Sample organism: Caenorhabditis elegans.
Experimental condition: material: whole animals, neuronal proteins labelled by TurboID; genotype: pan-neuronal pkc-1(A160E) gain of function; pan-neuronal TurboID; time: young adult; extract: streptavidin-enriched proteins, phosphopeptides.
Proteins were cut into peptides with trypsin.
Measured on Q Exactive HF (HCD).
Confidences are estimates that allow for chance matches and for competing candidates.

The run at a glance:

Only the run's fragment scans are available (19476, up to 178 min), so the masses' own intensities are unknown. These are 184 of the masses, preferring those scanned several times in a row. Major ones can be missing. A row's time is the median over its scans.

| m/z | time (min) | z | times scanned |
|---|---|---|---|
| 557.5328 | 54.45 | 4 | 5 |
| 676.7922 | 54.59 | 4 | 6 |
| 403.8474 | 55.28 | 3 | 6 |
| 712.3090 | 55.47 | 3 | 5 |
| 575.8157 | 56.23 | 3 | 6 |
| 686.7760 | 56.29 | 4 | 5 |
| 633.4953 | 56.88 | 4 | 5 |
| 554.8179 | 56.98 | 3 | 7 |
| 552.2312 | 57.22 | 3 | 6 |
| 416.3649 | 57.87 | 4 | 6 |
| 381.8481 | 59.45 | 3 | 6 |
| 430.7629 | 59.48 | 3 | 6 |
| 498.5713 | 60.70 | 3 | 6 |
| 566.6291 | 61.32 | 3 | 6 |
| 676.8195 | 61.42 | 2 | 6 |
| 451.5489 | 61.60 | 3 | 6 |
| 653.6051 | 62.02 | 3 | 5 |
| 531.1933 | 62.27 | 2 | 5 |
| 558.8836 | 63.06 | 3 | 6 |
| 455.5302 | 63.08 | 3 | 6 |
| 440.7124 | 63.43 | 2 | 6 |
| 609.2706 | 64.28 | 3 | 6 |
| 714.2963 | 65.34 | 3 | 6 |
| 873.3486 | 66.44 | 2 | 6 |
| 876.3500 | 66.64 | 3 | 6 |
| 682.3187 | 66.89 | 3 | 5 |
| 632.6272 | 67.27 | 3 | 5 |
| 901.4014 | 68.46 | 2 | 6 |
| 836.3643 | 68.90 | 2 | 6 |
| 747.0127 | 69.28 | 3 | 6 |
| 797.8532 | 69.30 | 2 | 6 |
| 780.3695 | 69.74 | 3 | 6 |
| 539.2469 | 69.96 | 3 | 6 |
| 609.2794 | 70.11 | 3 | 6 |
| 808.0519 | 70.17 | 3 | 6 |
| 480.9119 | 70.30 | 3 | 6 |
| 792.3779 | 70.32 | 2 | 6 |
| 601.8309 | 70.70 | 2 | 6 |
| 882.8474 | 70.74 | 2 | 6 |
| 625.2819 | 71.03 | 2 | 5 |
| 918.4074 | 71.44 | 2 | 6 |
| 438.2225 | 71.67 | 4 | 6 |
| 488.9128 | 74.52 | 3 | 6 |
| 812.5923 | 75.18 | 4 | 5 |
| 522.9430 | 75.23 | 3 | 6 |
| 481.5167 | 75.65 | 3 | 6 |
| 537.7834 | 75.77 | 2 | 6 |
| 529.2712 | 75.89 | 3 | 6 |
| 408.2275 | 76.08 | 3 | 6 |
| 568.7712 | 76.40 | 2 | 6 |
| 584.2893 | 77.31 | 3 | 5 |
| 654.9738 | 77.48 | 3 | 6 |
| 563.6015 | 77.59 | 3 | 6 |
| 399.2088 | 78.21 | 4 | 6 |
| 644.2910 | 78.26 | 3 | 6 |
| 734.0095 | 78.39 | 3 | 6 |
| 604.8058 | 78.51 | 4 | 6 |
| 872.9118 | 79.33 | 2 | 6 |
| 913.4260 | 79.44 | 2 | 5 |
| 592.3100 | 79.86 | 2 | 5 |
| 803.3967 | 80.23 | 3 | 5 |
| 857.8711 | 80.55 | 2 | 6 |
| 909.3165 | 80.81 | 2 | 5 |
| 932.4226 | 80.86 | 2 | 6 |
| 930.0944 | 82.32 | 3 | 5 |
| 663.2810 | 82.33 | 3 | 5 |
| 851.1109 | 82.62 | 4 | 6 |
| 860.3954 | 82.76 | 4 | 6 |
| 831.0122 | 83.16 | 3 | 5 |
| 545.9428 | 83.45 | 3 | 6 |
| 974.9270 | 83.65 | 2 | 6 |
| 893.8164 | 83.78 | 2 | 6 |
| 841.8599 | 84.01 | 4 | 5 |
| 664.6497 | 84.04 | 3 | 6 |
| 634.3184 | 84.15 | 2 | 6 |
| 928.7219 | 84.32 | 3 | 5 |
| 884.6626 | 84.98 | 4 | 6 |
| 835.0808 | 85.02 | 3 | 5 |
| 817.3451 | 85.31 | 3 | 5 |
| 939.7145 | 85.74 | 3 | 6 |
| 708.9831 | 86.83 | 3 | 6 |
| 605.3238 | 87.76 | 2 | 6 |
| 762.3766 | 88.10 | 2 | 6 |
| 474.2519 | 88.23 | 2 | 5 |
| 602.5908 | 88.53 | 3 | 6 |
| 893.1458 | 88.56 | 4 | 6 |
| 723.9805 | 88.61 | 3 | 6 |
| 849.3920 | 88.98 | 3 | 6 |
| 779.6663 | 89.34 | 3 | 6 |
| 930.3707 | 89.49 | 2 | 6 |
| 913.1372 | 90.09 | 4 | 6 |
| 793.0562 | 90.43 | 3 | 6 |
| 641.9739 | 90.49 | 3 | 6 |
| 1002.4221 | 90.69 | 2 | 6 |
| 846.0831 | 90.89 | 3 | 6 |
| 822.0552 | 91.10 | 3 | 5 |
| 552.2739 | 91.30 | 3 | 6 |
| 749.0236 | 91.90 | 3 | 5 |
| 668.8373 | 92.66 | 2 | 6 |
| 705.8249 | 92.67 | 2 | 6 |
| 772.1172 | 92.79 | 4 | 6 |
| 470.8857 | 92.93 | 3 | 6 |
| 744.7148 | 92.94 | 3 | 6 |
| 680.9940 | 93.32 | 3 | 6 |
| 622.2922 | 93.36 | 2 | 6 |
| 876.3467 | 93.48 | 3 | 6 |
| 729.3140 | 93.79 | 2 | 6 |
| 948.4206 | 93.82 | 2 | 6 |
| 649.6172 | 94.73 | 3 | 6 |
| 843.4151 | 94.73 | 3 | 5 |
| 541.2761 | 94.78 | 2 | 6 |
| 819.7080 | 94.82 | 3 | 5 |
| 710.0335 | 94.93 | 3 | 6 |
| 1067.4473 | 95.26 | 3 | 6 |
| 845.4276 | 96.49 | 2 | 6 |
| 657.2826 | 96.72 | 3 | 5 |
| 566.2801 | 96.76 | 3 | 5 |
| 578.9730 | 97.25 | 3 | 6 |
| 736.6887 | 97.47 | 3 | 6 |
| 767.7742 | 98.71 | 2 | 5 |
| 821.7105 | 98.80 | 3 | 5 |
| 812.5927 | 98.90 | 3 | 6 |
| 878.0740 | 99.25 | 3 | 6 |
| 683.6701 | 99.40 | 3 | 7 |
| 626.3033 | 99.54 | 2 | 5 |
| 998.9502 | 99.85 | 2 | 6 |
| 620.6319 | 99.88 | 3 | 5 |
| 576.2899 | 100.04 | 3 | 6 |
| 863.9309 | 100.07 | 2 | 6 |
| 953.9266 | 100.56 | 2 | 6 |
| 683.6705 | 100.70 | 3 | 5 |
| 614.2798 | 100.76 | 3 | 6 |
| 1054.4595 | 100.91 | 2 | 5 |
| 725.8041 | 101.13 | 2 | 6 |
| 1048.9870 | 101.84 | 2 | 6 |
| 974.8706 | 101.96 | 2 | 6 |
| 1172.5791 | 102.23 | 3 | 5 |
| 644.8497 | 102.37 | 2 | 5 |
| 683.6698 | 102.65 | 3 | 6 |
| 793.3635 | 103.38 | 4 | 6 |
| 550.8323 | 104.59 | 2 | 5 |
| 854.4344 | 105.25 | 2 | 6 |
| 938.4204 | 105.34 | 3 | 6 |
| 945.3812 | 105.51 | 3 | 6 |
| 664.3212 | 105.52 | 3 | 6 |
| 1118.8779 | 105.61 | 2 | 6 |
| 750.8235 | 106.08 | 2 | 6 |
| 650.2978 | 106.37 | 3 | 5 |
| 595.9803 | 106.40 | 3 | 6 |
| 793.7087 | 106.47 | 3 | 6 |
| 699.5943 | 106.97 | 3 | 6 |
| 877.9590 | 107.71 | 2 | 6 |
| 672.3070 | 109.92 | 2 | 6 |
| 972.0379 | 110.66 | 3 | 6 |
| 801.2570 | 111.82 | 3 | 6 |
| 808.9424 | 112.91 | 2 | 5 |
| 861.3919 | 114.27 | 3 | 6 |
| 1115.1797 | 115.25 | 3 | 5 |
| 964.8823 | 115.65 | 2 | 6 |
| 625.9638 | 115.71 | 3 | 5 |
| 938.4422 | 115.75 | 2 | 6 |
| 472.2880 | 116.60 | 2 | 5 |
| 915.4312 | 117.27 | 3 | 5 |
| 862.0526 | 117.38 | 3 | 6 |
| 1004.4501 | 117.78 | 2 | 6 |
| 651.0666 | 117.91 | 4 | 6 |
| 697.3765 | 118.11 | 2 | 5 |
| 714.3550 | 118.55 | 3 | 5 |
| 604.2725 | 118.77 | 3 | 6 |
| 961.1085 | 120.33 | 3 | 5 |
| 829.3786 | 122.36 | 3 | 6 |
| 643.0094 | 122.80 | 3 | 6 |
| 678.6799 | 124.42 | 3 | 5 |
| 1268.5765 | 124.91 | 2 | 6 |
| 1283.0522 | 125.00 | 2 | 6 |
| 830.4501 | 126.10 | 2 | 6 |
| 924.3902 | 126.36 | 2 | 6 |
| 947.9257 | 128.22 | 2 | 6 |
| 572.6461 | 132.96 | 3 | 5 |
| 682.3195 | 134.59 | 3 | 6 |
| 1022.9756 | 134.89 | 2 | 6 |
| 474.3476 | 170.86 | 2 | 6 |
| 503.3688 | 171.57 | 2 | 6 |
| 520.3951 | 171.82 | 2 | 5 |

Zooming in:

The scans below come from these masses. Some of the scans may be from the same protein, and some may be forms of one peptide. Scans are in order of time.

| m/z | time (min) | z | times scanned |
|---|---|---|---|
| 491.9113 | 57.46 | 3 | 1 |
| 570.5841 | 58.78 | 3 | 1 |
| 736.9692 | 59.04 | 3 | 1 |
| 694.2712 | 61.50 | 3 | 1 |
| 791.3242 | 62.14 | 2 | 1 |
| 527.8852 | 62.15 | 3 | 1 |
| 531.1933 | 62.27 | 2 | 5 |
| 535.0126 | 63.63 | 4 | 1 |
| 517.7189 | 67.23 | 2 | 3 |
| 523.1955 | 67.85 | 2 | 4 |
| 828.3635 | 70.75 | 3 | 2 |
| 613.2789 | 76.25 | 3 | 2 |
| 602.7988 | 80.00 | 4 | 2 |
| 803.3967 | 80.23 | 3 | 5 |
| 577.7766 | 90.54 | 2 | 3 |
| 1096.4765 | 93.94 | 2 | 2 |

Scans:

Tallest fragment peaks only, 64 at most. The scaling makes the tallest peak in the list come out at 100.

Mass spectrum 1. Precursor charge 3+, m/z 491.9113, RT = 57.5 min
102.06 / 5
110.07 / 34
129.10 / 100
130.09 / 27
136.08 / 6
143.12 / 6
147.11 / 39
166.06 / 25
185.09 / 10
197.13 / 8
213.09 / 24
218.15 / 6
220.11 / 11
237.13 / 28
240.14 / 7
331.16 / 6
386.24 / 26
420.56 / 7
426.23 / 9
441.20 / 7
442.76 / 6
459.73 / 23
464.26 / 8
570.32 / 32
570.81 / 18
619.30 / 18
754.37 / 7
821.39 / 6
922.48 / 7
Interpreted peaks:
  110.07 imm(H)
  129.10 y(1)-H2O
  130.09 y(1)-NH3
  147.11 y(1)
  218.15 y(2)
  237.13 b(2)
  240.14 internal PAA
  386.24 y(4)
  619.30 y(12)^2
Suggested sequence: VHSAIRADAS[+79.9663]PAAK (likely); VHS[+79.9663]AIRADASPAAK (unlikely)
From: Large ribosomal subunit protein uL18 (rpl-5, P49405)

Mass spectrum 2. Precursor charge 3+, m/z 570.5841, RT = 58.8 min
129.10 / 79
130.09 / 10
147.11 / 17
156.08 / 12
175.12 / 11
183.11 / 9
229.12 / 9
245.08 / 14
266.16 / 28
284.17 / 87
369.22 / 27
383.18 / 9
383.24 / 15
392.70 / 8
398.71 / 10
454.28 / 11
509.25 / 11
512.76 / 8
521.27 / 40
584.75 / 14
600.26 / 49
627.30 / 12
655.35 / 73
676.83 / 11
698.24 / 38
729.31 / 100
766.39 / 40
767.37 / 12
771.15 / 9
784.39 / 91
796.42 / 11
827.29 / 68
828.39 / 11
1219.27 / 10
Interpreted peaks:
  129.10 y(1)-H2O
  130.09 y(1)-NH3
  147.11 y(1)
  229.12 internal EV
  245.08 internal DE
  266.16 y(2)-H2O
  284.17 y(2)
  383.24 y(3)
  392.70 y(7)^2
  454.28 y(4)
  600.26 b(6)-H3PO4
  655.35 y(6)
  698.24 b(6)
  729.31 b(7)-H3PO4
  766.39 y(7)-H2O
  767.37 y(7)-NH3
  784.39 y(7)
  827.29 b(7)
Suggested sequence: KS[+79.9663]ADTDEVESNAVHK (likely); KSADT[+79.9663]DEVESNAVHK (unlikely)
From: Transmembrane and coiled-coil domains protein 2 (C15H9.4, Q18025)

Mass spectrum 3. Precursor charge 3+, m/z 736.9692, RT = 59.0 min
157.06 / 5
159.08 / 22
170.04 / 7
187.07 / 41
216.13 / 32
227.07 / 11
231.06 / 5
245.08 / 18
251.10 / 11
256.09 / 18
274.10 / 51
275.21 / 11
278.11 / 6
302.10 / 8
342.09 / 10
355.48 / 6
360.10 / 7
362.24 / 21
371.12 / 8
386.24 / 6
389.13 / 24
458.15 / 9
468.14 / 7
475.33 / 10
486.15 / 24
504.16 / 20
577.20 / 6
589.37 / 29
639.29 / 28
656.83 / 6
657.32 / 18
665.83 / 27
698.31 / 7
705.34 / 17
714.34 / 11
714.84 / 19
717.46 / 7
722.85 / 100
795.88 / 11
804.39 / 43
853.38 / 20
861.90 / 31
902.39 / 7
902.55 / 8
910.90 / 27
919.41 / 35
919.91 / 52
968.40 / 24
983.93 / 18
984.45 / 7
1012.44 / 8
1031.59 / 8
Interpreted peaks:
  159.08 internal GE-CO
  187.07 internal GE
  216.13 internal SK
  227.07 internal ED-H2O
  231.06 internal DD
  245.08 internal ED
  256.09 b(3)-H2O
  274.10 b(3)
  275.21 y(2)
  278.11 internal YN
  302.10 internal GED
  342.09 internal EDD-H2O
  360.10 internal EDD
  362.24 y(3)
  371.12 b(4)-H2O
  389.13 b(4)
  475.33 y(4)
  486.15 b(5)-H2O
  504.16 b(5)
  589.37 y(5)
  665.83 y(12)-H3PO4^2
  717.46 y(6)
  722.85 y(13)-H3PO4^2
  804.39 y(14)-H3PO4^2
  853.38 y(14)^2
  861.90 y(15)-H3PO4^2
  902.39 y(15)-NH3^2
  902.55 y(8)
  910.90 y(15)^2
  919.41 y(16)-H3PO4^2
  919.91 y(16)-H3PO4^2+i
  968.40 y(16)^2
  983.93 y(17)-H3PO4^2
  1012.44 y(18)-H3PO4^2
  1031.59 y(9)
Suggested sequence: SGEDDYNS[+79.9663]DDEANKNLSKK (confident)
From: PSP proline-rich domain-containing protein (sftb-2, O16997)

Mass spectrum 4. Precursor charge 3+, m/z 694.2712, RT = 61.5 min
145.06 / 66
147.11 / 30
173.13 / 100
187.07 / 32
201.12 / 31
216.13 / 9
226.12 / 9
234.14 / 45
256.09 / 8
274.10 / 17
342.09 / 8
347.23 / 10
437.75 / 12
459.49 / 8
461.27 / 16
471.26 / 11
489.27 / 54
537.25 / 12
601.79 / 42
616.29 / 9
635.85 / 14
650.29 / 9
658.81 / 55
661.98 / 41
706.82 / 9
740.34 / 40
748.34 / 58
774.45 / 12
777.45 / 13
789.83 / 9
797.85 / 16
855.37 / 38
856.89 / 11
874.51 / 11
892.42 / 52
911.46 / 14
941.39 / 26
Against scan 3, this peptide measures about 128.09 Da lighter. The peaks in common include scan 3's b(3). Moved by the same mass: that scan's y(2) to 147.11 (y(1) here), y(3) to 234.14 (y(2) here), y(4) to 347.23 (y(3) here), y(5) to 461.27 (y(4) here), y(8) to 774.45 (y(7) here).
Interpreted peaks:
  145.06 b(2)
  147.11 y(1)
  173.13 internal LS-CO
  187.07 internal GE
  201.12 internal LS
  216.13 y(2)-H2O
  234.14 y(2)
  256.09 b(3)-H2O
  274.10 b(3)
  347.23 y(3)
  461.27 y(4)
  601.79 y(11)-H3PO4^2
  658.81 y(12)-H3PO4^2
  740.34 y(13)-H3PO4^2
  774.45 y(7)
  797.85 y(14)-H3PO4^2
  855.37 y(15)-H3PO4^2
Suggested sequence: SGEDDYNS[+79.9663]DDEANKNLSK (confident)
From: PSP proline-rich domain-containing protein (sftb-2, O16997)

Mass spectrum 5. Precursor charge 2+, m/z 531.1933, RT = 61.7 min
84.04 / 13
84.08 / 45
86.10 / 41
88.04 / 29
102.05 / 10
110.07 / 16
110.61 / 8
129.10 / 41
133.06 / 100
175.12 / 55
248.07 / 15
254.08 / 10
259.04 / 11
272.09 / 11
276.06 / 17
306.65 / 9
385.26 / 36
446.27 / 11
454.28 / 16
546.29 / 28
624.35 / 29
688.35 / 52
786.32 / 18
Interpreted peaks:
  86.10 imm(L/I)
  88.04 a(1)
  175.12 y(1)
  248.07 a(2)
  276.06 b(2)
  385.26 y(3)
  454.28 y(4)-H3PO4
  688.35 y(6)-H3PO4
  786.32 y(6)
Suggested sequence: DC[+57.0215]SM[+15.9949]S[+79.9663]PIR (probable)
From: SCP domain-containing protein (CELE_F57B7.2, B6EU60)

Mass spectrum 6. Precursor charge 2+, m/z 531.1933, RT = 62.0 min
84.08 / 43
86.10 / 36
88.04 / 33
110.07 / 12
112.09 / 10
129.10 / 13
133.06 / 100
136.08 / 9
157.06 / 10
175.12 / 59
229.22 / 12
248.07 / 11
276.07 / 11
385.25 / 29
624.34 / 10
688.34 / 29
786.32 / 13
Same precursor as scan 5 and at about the same time. Shared peaks include scan 5's b(2), y(1), y(3) and y(6).
Interpreted peaks:
  86.10 imm(L/I)
  88.04 a(1)
  112.09 imm(R-NH3)
  175.12 y(1)
  248.07 a(2)
  276.07 b(2)
  385.25 y(3)
  688.34 y(6)-H3PO4
  786.32 y(6)
Suggested sequence: DC[+57.0215]SM[+15.9949]S[+79.9663]PIR (likely); DC[+57.0215]S[+79.9663]M[+15.9949]SPIR (unlikely)
From: SCP domain-containing protein (CELE_F57B7.2, B6EU60)

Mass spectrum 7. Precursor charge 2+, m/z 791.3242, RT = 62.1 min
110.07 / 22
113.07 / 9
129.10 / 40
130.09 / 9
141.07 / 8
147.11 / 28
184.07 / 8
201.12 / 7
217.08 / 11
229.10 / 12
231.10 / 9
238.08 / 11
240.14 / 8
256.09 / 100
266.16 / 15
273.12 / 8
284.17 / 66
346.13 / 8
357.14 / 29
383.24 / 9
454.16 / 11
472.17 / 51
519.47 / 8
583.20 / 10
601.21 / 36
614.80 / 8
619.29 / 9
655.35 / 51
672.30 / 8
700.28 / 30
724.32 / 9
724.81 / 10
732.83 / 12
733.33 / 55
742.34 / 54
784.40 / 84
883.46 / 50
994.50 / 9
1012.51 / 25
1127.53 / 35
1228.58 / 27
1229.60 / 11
Interpreted peaks:
  110.07 imm(H)
  129.10 y(1)-H2O
  130.09 y(1)-NH3
  141.07 b(2)-H3PO4
  147.11 y(1)
  217.08 internal DT
  256.09 b(3)-H3PO4
  266.16 y(2)-H2O
  273.12 internal SNA
  284.17 y(2)
  346.13 internal TDE
  357.14 b(4)-H3PO4
  383.24 y(3)
  472.17 b(5)-H3PO4
  601.21 b(6)-H3PO4
  614.80 y(11)^2
  655.35 y(6)
  672.30 y(12)^2
  700.28 b(7)-H3PO4
  742.34 precursor-H3PO4^2
  784.40 y(7)
  883.46 y(8)
  994.50 y(9)-H2O
  1012.51 y(9)
  1127.53 y(10)
  1228.58 y(11)
Suggested sequence: S[+79.9663]ADTDEVESNAVHK (confident)
From: Transmembrane and coiled-coil domains protein 2 (C15H9.4, Q18025)

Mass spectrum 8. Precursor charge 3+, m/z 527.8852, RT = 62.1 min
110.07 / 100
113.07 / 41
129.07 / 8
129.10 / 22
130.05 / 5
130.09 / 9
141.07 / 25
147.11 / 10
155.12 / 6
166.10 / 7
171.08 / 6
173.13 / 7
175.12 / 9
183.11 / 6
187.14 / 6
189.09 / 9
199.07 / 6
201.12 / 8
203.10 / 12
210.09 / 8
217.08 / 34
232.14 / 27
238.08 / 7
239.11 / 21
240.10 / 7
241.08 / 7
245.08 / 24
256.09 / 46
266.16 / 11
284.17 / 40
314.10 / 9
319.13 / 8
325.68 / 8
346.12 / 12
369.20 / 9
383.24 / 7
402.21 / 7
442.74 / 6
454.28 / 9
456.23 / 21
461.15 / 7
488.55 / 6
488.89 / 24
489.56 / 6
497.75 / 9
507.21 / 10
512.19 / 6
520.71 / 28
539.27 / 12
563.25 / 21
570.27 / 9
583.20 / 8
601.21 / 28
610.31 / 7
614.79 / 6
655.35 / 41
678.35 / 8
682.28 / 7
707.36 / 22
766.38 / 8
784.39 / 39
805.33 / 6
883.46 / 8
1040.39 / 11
The same neutral mass as scan 7, at another charge and at about the same time. Recurring here: scan 7's y(1), y(2), y(3), y(6), y(7), y(8) and y(11)^2.
Interpreted peaks:
  110.07 imm(H)
  129.10 y(1)-H2O
  130.09 y(1)-NH3
  141.07 b(2)-H3PO4
  147.11 y(1)
  256.09 b(3)-H3PO4
  266.16 y(2)-H2O
  284.17 y(2)
  346.12 internal TDE
  383.24 y(3)
  454.28 y(4)
  461.15 internal DTDE
  497.75 y(9)-H2O^2
  601.21 b(6)-H3PO4
  614.79 y(11)^2
  655.35 y(6)
  766.38 y(7)-H2O
  784.39 y(7)
  883.46 y(8)
Suggested sequence: S[+79.9663]ADTDEVESNAVHK (confident)
From: Transmembrane and coiled-coil domains protein 2 (C15H9.4, Q18025)

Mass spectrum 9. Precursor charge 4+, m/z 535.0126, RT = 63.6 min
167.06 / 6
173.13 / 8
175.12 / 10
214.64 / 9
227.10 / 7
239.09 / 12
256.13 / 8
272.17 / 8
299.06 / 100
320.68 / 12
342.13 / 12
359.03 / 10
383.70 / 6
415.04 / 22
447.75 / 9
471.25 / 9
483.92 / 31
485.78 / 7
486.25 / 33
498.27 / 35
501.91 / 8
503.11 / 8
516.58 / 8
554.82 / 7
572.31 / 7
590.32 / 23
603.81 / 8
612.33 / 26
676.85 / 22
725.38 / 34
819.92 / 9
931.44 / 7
Interpreted peaks:
  175.12 y(1)
  214.64 y(3)^2
  227.10 internal PE
  272.17 y(2)
  320.68 y(5)^2
  342.13 internal PED
  383.70 y(7)-H3PO4^2
  447.75 y(8)-H3PO4^2
  471.25 b(5)-H2O
  498.27 y(9)-H3PO4^2
  516.58 y(13)^3
  554.82 y(10)-H3PO4^2
  572.31 b(6)-H2O
  590.32 b(6)
  603.81 y(10)^2
  612.33 y(11)-H3PO4^2
  676.85 y(12)-H3PO4^2
  725.38 y(13)-H3PO4^2
  931.44 b(9)
Suggested sequence: KSSVSTPEDITKGS[+79.9663]PDRPR (confident)
From: Diacylglycerol kinase (dgk-4, H2KZC9)

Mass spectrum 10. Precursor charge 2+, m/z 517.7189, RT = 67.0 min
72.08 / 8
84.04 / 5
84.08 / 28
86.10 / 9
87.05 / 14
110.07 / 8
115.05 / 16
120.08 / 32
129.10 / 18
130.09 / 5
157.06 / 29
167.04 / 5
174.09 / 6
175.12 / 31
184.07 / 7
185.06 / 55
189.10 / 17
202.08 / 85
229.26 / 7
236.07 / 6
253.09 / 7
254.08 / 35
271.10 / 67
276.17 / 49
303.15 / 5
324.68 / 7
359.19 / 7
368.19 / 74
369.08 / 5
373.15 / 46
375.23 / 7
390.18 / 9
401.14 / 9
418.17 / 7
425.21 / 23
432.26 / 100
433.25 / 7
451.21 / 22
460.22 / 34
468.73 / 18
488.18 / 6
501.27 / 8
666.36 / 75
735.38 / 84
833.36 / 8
Interpreted peaks:
  72.08 imm(V)
  87.05 imm(N)
  120.08 imm(F)
  174.09 a(2)
  175.12 y(1)
  184.07 b(2)-H2O
  185.06 b(2)-NH3
  202.08 b(2)
  271.10 b(3)-H3PO4
  276.17 y(2)
  324.68 y(6)-H2O^2
  368.19 y(7)-H3PO4^2
  369.08 b(3)
  375.23 y(3)
  418.17 b(4)-H3PO4
  425.21 y(8)-H3PO4^2
  432.26 y(4)
  468.73 precursor-H3PO4^2
  501.27 y(5)-H2O
  666.36 y(6)
  735.38 y(7)-H3PO4
  833.36 y(7)
Suggested sequence: SNS[+79.9663]FSGVTR (confident)
From: Uncharacterized protein (C18B2.3, Q18074)

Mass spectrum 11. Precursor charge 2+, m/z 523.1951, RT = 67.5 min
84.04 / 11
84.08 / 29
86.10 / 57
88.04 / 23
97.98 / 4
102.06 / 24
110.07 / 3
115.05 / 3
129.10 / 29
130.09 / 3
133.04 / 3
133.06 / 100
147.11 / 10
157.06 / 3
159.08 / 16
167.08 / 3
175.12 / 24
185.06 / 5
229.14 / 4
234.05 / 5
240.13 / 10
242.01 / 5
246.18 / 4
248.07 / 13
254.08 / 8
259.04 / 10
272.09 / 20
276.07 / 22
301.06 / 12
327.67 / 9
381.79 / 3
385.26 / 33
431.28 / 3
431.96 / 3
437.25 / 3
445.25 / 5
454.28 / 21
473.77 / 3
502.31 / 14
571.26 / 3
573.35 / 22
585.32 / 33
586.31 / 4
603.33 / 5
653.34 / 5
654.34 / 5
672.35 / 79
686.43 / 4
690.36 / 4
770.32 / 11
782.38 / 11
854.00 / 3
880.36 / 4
Relative to scan 5, the neutral mass is about 16.00 Da lighter. Recurring here: scan 5's b(2), y(1) and y(3). Moved by the same mass: scan 5's y(6) to 770.32.
Interpreted peaks:
  86.10 imm(L/I)
  88.04 a(1)
  133.04 imm(C(cam))
  175.12 y(1)
  248.07 a(2)
  276.07 b(2)
  385.26 y(3)
  454.28 y(4)-H3PO4
  585.32 y(5)-H3PO4
  672.35 y(6)-H3PO4
  770.32 y(6)
Suggested sequence: DC[+57.0215]SMS[+79.9663]PIR (probable)
From: SCP domain-containing protein (CELE_F57B7.2, B6EU60)

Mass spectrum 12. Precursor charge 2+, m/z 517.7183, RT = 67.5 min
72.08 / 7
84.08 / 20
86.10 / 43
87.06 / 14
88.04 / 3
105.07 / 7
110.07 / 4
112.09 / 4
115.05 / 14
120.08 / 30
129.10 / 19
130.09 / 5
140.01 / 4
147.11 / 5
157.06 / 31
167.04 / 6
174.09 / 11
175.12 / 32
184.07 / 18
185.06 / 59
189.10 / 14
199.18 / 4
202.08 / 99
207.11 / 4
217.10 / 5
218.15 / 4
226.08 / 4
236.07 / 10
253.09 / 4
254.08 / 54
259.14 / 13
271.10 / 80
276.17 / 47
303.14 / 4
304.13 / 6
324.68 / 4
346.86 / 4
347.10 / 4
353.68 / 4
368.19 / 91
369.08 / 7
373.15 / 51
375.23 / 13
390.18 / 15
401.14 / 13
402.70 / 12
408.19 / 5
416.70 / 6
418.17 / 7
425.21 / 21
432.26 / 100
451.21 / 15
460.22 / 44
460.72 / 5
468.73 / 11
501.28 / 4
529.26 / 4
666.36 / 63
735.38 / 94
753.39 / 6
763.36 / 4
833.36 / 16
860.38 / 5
Same precursor as scan 10. Shared peaks include scan 10's b(2), b(3), y(1), y(2), y(3), y(4), y(6) and y(7).
Interpreted peaks:
  72.08 imm(V)
  87.06 imm(N)
  112.09 imm(R-NH3)
  120.08 imm(F)
  174.09 a(2)
  175.12 y(1)
  184.07 b(2)-H2O
  185.06 b(2)-NH3
  202.08 b(2)
  259.14 y(2)-NH3
  271.10 b(3)-H3PO4
  276.17 y(2)
  324.68 y(6)-H2O^2
  368.19 y(7)-H3PO4^2
  369.08 b(3)
  375.23 y(3)
  418.17 b(4)-H3PO4
  425.21 y(8)-H3PO4^2
  432.26 y(4)
  468.73 precursor-H3PO4^2
  501.28 y(5)-H2O
  666.36 y(6)
  735.38 y(7)-H3PO4
  833.36 y(7)
Suggested sequence: SNS[+79.9663]FSGVTR (confident)
From: Uncharacterized protein (C18B2.3, Q18074)

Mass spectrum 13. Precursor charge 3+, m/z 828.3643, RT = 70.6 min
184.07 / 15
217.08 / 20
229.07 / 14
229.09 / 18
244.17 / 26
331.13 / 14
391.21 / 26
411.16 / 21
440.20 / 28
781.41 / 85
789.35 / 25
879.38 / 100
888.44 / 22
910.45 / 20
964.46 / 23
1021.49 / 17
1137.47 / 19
Interpreted peaks:
  217.08 internal ES
  244.17 y(2)
  331.13 internal SEN
  391.21 y(7)-H3PO4^2
  411.16 y(3)
  440.20 y(7)^2
  781.41 y(7)-H3PO4
  789.35 b(7)
  879.38 y(7)
  888.44 b(8)
  910.45 y(8)-H3PO4
  1137.47 y(9)
Suggested sequence: VKEESTDVSENQEEPEELS[+79.9663]PK (probable)
From: Protein kinase domain-containing protein (C27D6.11, Q4U220)

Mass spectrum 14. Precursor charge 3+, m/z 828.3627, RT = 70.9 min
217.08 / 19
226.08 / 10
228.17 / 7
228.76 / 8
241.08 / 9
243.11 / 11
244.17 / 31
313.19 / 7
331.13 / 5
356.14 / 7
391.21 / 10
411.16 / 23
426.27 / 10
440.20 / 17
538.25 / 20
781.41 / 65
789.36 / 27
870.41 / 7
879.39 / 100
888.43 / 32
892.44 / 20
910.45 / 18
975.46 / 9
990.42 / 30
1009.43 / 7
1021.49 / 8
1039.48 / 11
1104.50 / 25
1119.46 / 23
The same precursor as scan 13 and at about the same time. The peaks in common include that scan's b(7), b(8), y(2), y(3), y(7) and y(7)^2.
Interpreted peaks:
  217.08 internal ES
  228.17 b(2)
  243.11 internal NQ
  244.17 y(2)
  313.19 y(3)-H3PO4
  331.13 internal SEN
  356.14 internal EEP
  391.21 y(7)-H3PO4^2
  411.16 y(3)
  426.27 y(4)-H3PO4
  440.20 y(7)^2
  781.41 y(7)-H3PO4
  789.36 b(7)
  879.39 y(7)
  888.43 b(8)
  910.45 y(8)-H3PO4
  975.46 b(9)
  990.42 y(8)-H2O
  1039.48 y(9)-H3PO4
  1104.50 b(10)
  1119.46 y(9)-H2O
Suggested sequence: VKEESTDVSENQEEPEELS[+79.9663]PK (confident)
From: Protein kinase domain-containing protein (C27D6.11, Q4U220)

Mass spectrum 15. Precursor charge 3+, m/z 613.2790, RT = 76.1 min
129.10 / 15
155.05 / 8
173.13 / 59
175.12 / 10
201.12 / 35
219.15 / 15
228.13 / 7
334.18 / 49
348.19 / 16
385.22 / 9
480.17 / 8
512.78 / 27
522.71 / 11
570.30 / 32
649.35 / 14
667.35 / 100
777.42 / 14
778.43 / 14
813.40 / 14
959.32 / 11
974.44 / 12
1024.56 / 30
Interpreted peaks:
  129.10 y(1)-H2O
  155.05 b(2)-NH3
  334.18 y(7)^2
  385.22 y(3)
  480.17 b(8)^2
  570.30 y(6)
  649.35 y(7)-H2O
  667.35 y(7)
  959.32 b(8)
  974.44 b(9)-H3PO4
Suggested sequence: GNS[+79.9663]SFDRDIVPGGAHTK (possible); GNSS[+79.9663]FDRDIVPGGAHTK (possible)
From: Uncharacterized protein (CELE_F40A3.6, O16266)

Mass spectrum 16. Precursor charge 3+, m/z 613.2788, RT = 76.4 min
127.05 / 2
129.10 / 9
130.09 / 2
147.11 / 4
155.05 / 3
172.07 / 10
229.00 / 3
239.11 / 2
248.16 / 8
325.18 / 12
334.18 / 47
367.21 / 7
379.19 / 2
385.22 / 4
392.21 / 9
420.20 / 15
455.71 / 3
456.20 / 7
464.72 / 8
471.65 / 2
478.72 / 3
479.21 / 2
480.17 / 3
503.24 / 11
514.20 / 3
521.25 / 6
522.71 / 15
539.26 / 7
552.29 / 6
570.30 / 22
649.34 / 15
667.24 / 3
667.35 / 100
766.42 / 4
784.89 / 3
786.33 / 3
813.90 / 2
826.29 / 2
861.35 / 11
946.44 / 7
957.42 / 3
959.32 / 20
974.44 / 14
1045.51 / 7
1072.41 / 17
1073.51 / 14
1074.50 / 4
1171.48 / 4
Interpreted peaks:
  129.10 y(1)-H2O
  130.09 y(1)-NH3
  147.11 y(1)
  155.05 b(2)-NH3
  172.07 b(2)
  239.11 internal HT
  248.16 y(2)
  325.18 y(7)-H2O^2
  334.18 y(7)^2
  367.21 y(3)-H2O
  385.22 y(3)
  420.20 internal PGGAH
  471.65 b(8)-NH3^2
  480.17 b(8)^2
  521.25 internal PGGAHT
  552.29 y(6)-H2O
  570.30 y(6)
  649.34 y(7)-H2O
  667.35 y(7)
  766.42 y(8)
  826.29 b(7)-H2O
  861.35 b(8)-H3PO4
  959.32 b(8)
  974.44 b(9)-H3PO4
  1072.41 b(9)
  1171.48 b(10)
Suggested sequence: GNS[+79.9663]SFDRDIVPGGAHTK (possible); GNSS[+79.9663]FDRDIVPGGAHTK (possible)
From: Uncharacterized protein (CELE_F40A3.6, O16266)

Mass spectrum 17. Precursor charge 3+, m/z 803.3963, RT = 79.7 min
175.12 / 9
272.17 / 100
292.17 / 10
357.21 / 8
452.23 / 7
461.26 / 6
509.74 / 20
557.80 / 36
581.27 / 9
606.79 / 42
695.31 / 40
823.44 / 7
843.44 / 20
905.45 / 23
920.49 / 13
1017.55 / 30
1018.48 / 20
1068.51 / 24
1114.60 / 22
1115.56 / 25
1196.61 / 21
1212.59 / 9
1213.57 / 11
Interpreted peaks:
  175.12 y(1)
  272.17 y(2)
  292.17 internal YK
  452.23 b(4)
  509.74 y(9)^2
  557.80 y(11)-H3PO4^2
  581.27 b(5)
  606.79 y(11)^2
  695.31 b(6)
  823.44 y(8)-H3PO4
  905.45 b(8)
  920.49 y(9)-H3PO4
  1017.55 y(10)-H3PO4
  1018.48 y(9)
  1068.51 b(9)
  1114.60 y(11)-H3PO4
  1196.61 b(10)
Suggested sequence: VSQHENPLYKPPPPIASNS[+79.9663]PR (probable); VSQHENPLYKPPPPIAS[+79.9663]NSPR (unlikely)
From: Dystroglycan 1 (dgn-1, Q22629)

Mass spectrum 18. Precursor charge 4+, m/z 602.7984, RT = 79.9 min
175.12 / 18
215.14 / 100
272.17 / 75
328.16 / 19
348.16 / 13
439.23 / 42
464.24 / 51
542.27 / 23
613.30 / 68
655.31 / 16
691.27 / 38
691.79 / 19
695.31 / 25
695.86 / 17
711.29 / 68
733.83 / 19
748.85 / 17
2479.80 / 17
Same neutral mass as scan 17, at another charge and at about the same time. The peaks in common include scan 17's b(6), y(1) and y(2).
Interpreted peaks:
  175.12 y(1)
  272.17 y(2)
  348.16 b(6)^2
  464.24 b(12)^3
  542.27 y(5)-H3PO4
  613.30 y(6)-H3PO4
  695.31 b(6)
  695.86 b(12)^2
  711.29 y(6)
Suggested sequence: VSQHENPLYKPPPPIASNS[+79.9663]PR (likely); VSQHENPLYKPPPPIAS[+79.9663]NSPR (unlikely)
From: Dystroglycan 1 (dgn-1, Q22629)

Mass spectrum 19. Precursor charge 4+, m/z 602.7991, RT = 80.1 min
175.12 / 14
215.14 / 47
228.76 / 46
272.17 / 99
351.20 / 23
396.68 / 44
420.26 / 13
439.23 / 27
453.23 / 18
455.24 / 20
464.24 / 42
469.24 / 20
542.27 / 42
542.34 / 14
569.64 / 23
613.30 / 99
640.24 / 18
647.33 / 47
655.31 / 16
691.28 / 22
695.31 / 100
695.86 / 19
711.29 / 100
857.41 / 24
Same neutral mass as scan 17, in a different charge state and at about the same time. Shared peaks include that scan's b(6), y(1) and y(2).
Interpreted peaks:
  175.12 y(1)
  272.17 y(2)
  396.68 b(7)^2
  420.26 internal KPPP
  453.23 b(8)^2
  455.24 y(4)-H3PO4
  464.24 b(12)^3
  542.27 y(5)-H3PO4
  613.30 y(6)-H3PO4
  640.24 y(5)
  647.33 b(11)^2
  695.31 b(6)
  695.86 b(12)^2
  711.29 y(6)
Suggested sequence: VSQHENPLYKPPPPIASNS[+79.9663]PR (probable)
From: Dystroglycan 1 (dgn-1, Q22629)

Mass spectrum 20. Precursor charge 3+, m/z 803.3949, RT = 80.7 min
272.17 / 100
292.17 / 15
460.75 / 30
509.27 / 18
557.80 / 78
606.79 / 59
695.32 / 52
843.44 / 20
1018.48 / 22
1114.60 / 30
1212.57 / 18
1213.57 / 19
The same precursor as scan 17. The peaks in common include that scan's b(6), y(2), y(9) and y(11)^2.
Interpreted peaks:
  272.17 y(2)
  292.17 internal YK
  460.75 y(9)-H3PO4^2
  509.27 y(10)-H3PO4^2
  557.80 y(11)-H3PO4^2
  606.79 y(11)^2
  695.32 b(6)
  1018.48 y(9)
  1114.60 y(11)-H3PO4
  1212.57 y(11)
  1213.57 y(11)+i
Suggested sequence: VSQHENPLYKPPPPIASNS[+79.9663]PR (probable); VSQHENPLYKPPPPIAS[+79.9663]NSPR (unlikely)
From: Dystroglycan 1 (dgn-1, Q22629)

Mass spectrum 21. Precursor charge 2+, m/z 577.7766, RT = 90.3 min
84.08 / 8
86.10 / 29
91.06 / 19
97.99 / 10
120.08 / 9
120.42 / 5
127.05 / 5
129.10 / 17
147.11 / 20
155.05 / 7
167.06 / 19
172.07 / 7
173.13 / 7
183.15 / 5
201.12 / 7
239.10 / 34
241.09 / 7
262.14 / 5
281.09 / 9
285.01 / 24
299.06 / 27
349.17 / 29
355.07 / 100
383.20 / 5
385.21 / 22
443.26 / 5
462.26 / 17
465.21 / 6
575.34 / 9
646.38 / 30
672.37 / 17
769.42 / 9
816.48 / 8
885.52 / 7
Interpreted peaks:
  84.08 imm(K-NH3)
  86.10 imm(L/I)
  129.10 y(1)-H2O
  147.11 y(1)
  155.05 b(2)-NH3
  172.07 b(2)
  241.09 b(3)-H3PO4
  262.14 y(2)
  349.17 y(3)
  443.26 y(9)-H3PO4^2
  462.26 y(4)
  575.34 y(5)
  646.38 y(6)
  816.48 y(8)
  885.52 y(9)-H3PO4
Suggested sequence: GNS[+79.9663]GLALISDK (confident)
From: Acetylcholine receptor subunit alpha-type des-2 (des-2, O76554)

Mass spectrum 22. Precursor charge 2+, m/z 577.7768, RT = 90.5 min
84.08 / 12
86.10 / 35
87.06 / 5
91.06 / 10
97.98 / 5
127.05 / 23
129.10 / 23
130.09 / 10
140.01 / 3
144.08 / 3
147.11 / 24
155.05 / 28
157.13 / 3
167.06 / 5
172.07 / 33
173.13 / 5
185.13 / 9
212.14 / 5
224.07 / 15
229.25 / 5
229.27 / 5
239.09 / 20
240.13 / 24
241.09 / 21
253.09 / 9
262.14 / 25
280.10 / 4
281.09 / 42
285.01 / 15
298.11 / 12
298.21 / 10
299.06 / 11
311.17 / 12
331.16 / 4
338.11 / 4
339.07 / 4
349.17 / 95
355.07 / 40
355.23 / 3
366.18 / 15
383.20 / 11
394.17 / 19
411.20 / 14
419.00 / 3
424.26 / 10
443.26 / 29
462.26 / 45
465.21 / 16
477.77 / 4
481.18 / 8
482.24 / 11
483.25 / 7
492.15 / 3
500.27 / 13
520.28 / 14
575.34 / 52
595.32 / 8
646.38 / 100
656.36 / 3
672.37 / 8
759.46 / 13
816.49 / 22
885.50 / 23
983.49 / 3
The same precursor as scan 21 and at about the same time. Recurring here: that scan's b(2), y(1), y(2), y(3), y(4), y(5), y(6) and y(8).
Interpreted peaks:
  84.08 imm(K-NH3)
  86.10 imm(L/I)
  87.06 imm(N)
  129.10 y(1)-H2O
  130.09 y(1)-NH3
  144.08 a(2)
  147.11 y(1)
  155.05 b(2)-NH3
  157.13 internal LA-CO
  172.07 b(2)
  185.13 internal LA
  241.09 b(3)-H3PO4
  262.14 y(2)
  298.11 b(4)-H3PO4
  298.21 internal LAL
  331.16 y(3)-H2O
  338.11 internal S[+79.9663]GL
  339.07 b(3)
  349.17 y(3)
  355.23 internal GLAL
  411.20 b(5)-H3PO4
  443.26 y(9)-H3PO4^2
  462.26 y(4)
  482.24 b(6)-H3PO4
  492.15 b(5)-NH3
  500.27 y(10)-H3PO4^2
  575.34 y(5)
  595.32 b(7)-H3PO4
  646.38 y(6)
  759.46 y(7)
  816.49 y(8)
  885.50 y(9)-H3PO4
  983.49 y(9)
Suggested sequence: GNS[+79.9663]GLALISDK (confident)
From: Acetylcholine receptor subunit alpha-type des-2 (des-2, O76554)

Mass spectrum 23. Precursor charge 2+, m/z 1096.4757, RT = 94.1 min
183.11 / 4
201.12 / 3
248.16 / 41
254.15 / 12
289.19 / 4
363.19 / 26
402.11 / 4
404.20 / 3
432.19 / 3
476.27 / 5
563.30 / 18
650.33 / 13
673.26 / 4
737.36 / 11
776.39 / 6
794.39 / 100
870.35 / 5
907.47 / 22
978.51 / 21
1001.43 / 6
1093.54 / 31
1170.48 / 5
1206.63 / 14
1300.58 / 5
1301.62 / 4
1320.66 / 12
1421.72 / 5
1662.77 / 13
Interpreted peaks:
  183.11 b(2)-H2O
  201.12 b(2)
  248.16 y(2)
  254.15 b(3)-H2O
  363.19 y(3)
  404.20 a(4)
  432.19 b(4)
  476.27 y(4)
  563.30 y(5)
  650.33 y(6)
  673.26 b(7)-H3PO4
  737.36 y(7)
  776.39 y(8)-H2O
  794.39 y(8)
  907.47 y(9)
  978.51 y(10)
  1001.43 b(10)-H3PO4
  1093.54 y(11)
  1206.63 y(12)
  1300.58 b(13)-H3PO4
  1320.66 y(13)
  1421.72 y(14)
  1662.77 y(17)-H3PO4
Suggested sequence: LSAC[+57.0215]GS[+79.9663]DTNLDAIGSSSIDTK (confident)
From: Arf-GAP with ANK repeat and PH domain-containing protein cnt-1 (cnt-1, Q9XXH8)

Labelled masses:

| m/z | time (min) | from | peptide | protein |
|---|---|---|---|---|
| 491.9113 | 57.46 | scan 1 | VHSAIRADAS[+79.9663]PAAK (site uncertain) | rpl-5 |
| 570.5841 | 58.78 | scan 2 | KS[+79.9663]ADTDEVESNAVHK (site uncertain) | C15H9.4 |
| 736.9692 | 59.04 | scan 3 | SGEDDYNS[+79.9663]DDEANKNLSKK | sftb-2 |
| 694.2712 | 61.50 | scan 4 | SGEDDYNS[+79.9663]DDEANKNLSK | sftb-2 |
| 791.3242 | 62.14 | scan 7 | S[+79.9663]ADTDEVESNAVHK | C15H9.4 |
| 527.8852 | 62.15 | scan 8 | S[+79.9663]ADTDEVESNAVHK | C15H9.4 |
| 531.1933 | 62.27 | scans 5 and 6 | DC[+57.0215]SM[+15.9949]S[+79.9663]PIR | SCP domain-containing protein (B6EU60) |
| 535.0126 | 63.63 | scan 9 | KSSVSTPEDITKGS[+79.9663]PDRPR | dgk-4 |
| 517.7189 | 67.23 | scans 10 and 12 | SNS[+79.9663]FSGVTR | C18B2.3 |
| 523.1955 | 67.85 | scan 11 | DC[+57.0215]SMS[+79.9663]PIR | SCP domain-containing protein (B6EU60) |
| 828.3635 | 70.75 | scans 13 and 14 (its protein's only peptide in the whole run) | VKEESTDVSENQEEPEELS[+79.9663]PK | C27D6.11 (rests on one peptide) |
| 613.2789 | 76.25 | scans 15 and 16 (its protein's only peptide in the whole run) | GNS[+79.9663]SFDRDIVPGGAHTK (site uncertain) | Uncharacterized protein (O16266) (rests on one peptide) |
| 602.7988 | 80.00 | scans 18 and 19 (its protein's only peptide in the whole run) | VSQHENPLYKPPPPIASNS[+79.9663]PR | dgn-1 (rests on one peptide) |
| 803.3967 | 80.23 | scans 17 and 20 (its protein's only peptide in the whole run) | VSQHENPLYKPPPPIASNS[+79.9663]PR (site uncertain) | dgn-1 (rests on one peptide) |
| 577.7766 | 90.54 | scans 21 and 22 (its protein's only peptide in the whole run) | GNS[+79.9663]GLALISDK | des-2 (rests on one peptide) |
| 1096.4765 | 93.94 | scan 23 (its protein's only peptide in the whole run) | LSAC[+57.0215]GS[+79.9663]DTNLDAIGSSSIDTK | cnt-1 (rests on one peptide) |

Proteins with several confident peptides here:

- Scans 2, 7 and 8: 2 peptides of Transmembrane and coiled-coil domains protein 2 (C15H9.4, Q18025). These scans cover residues 179-193 of its 467 residues.
- Scans 3 and 4: 2 peptides of PSP proline-rich domain-containing protein (sftb-2, O16997). These scans cover residues 2-20 of its 602 residues.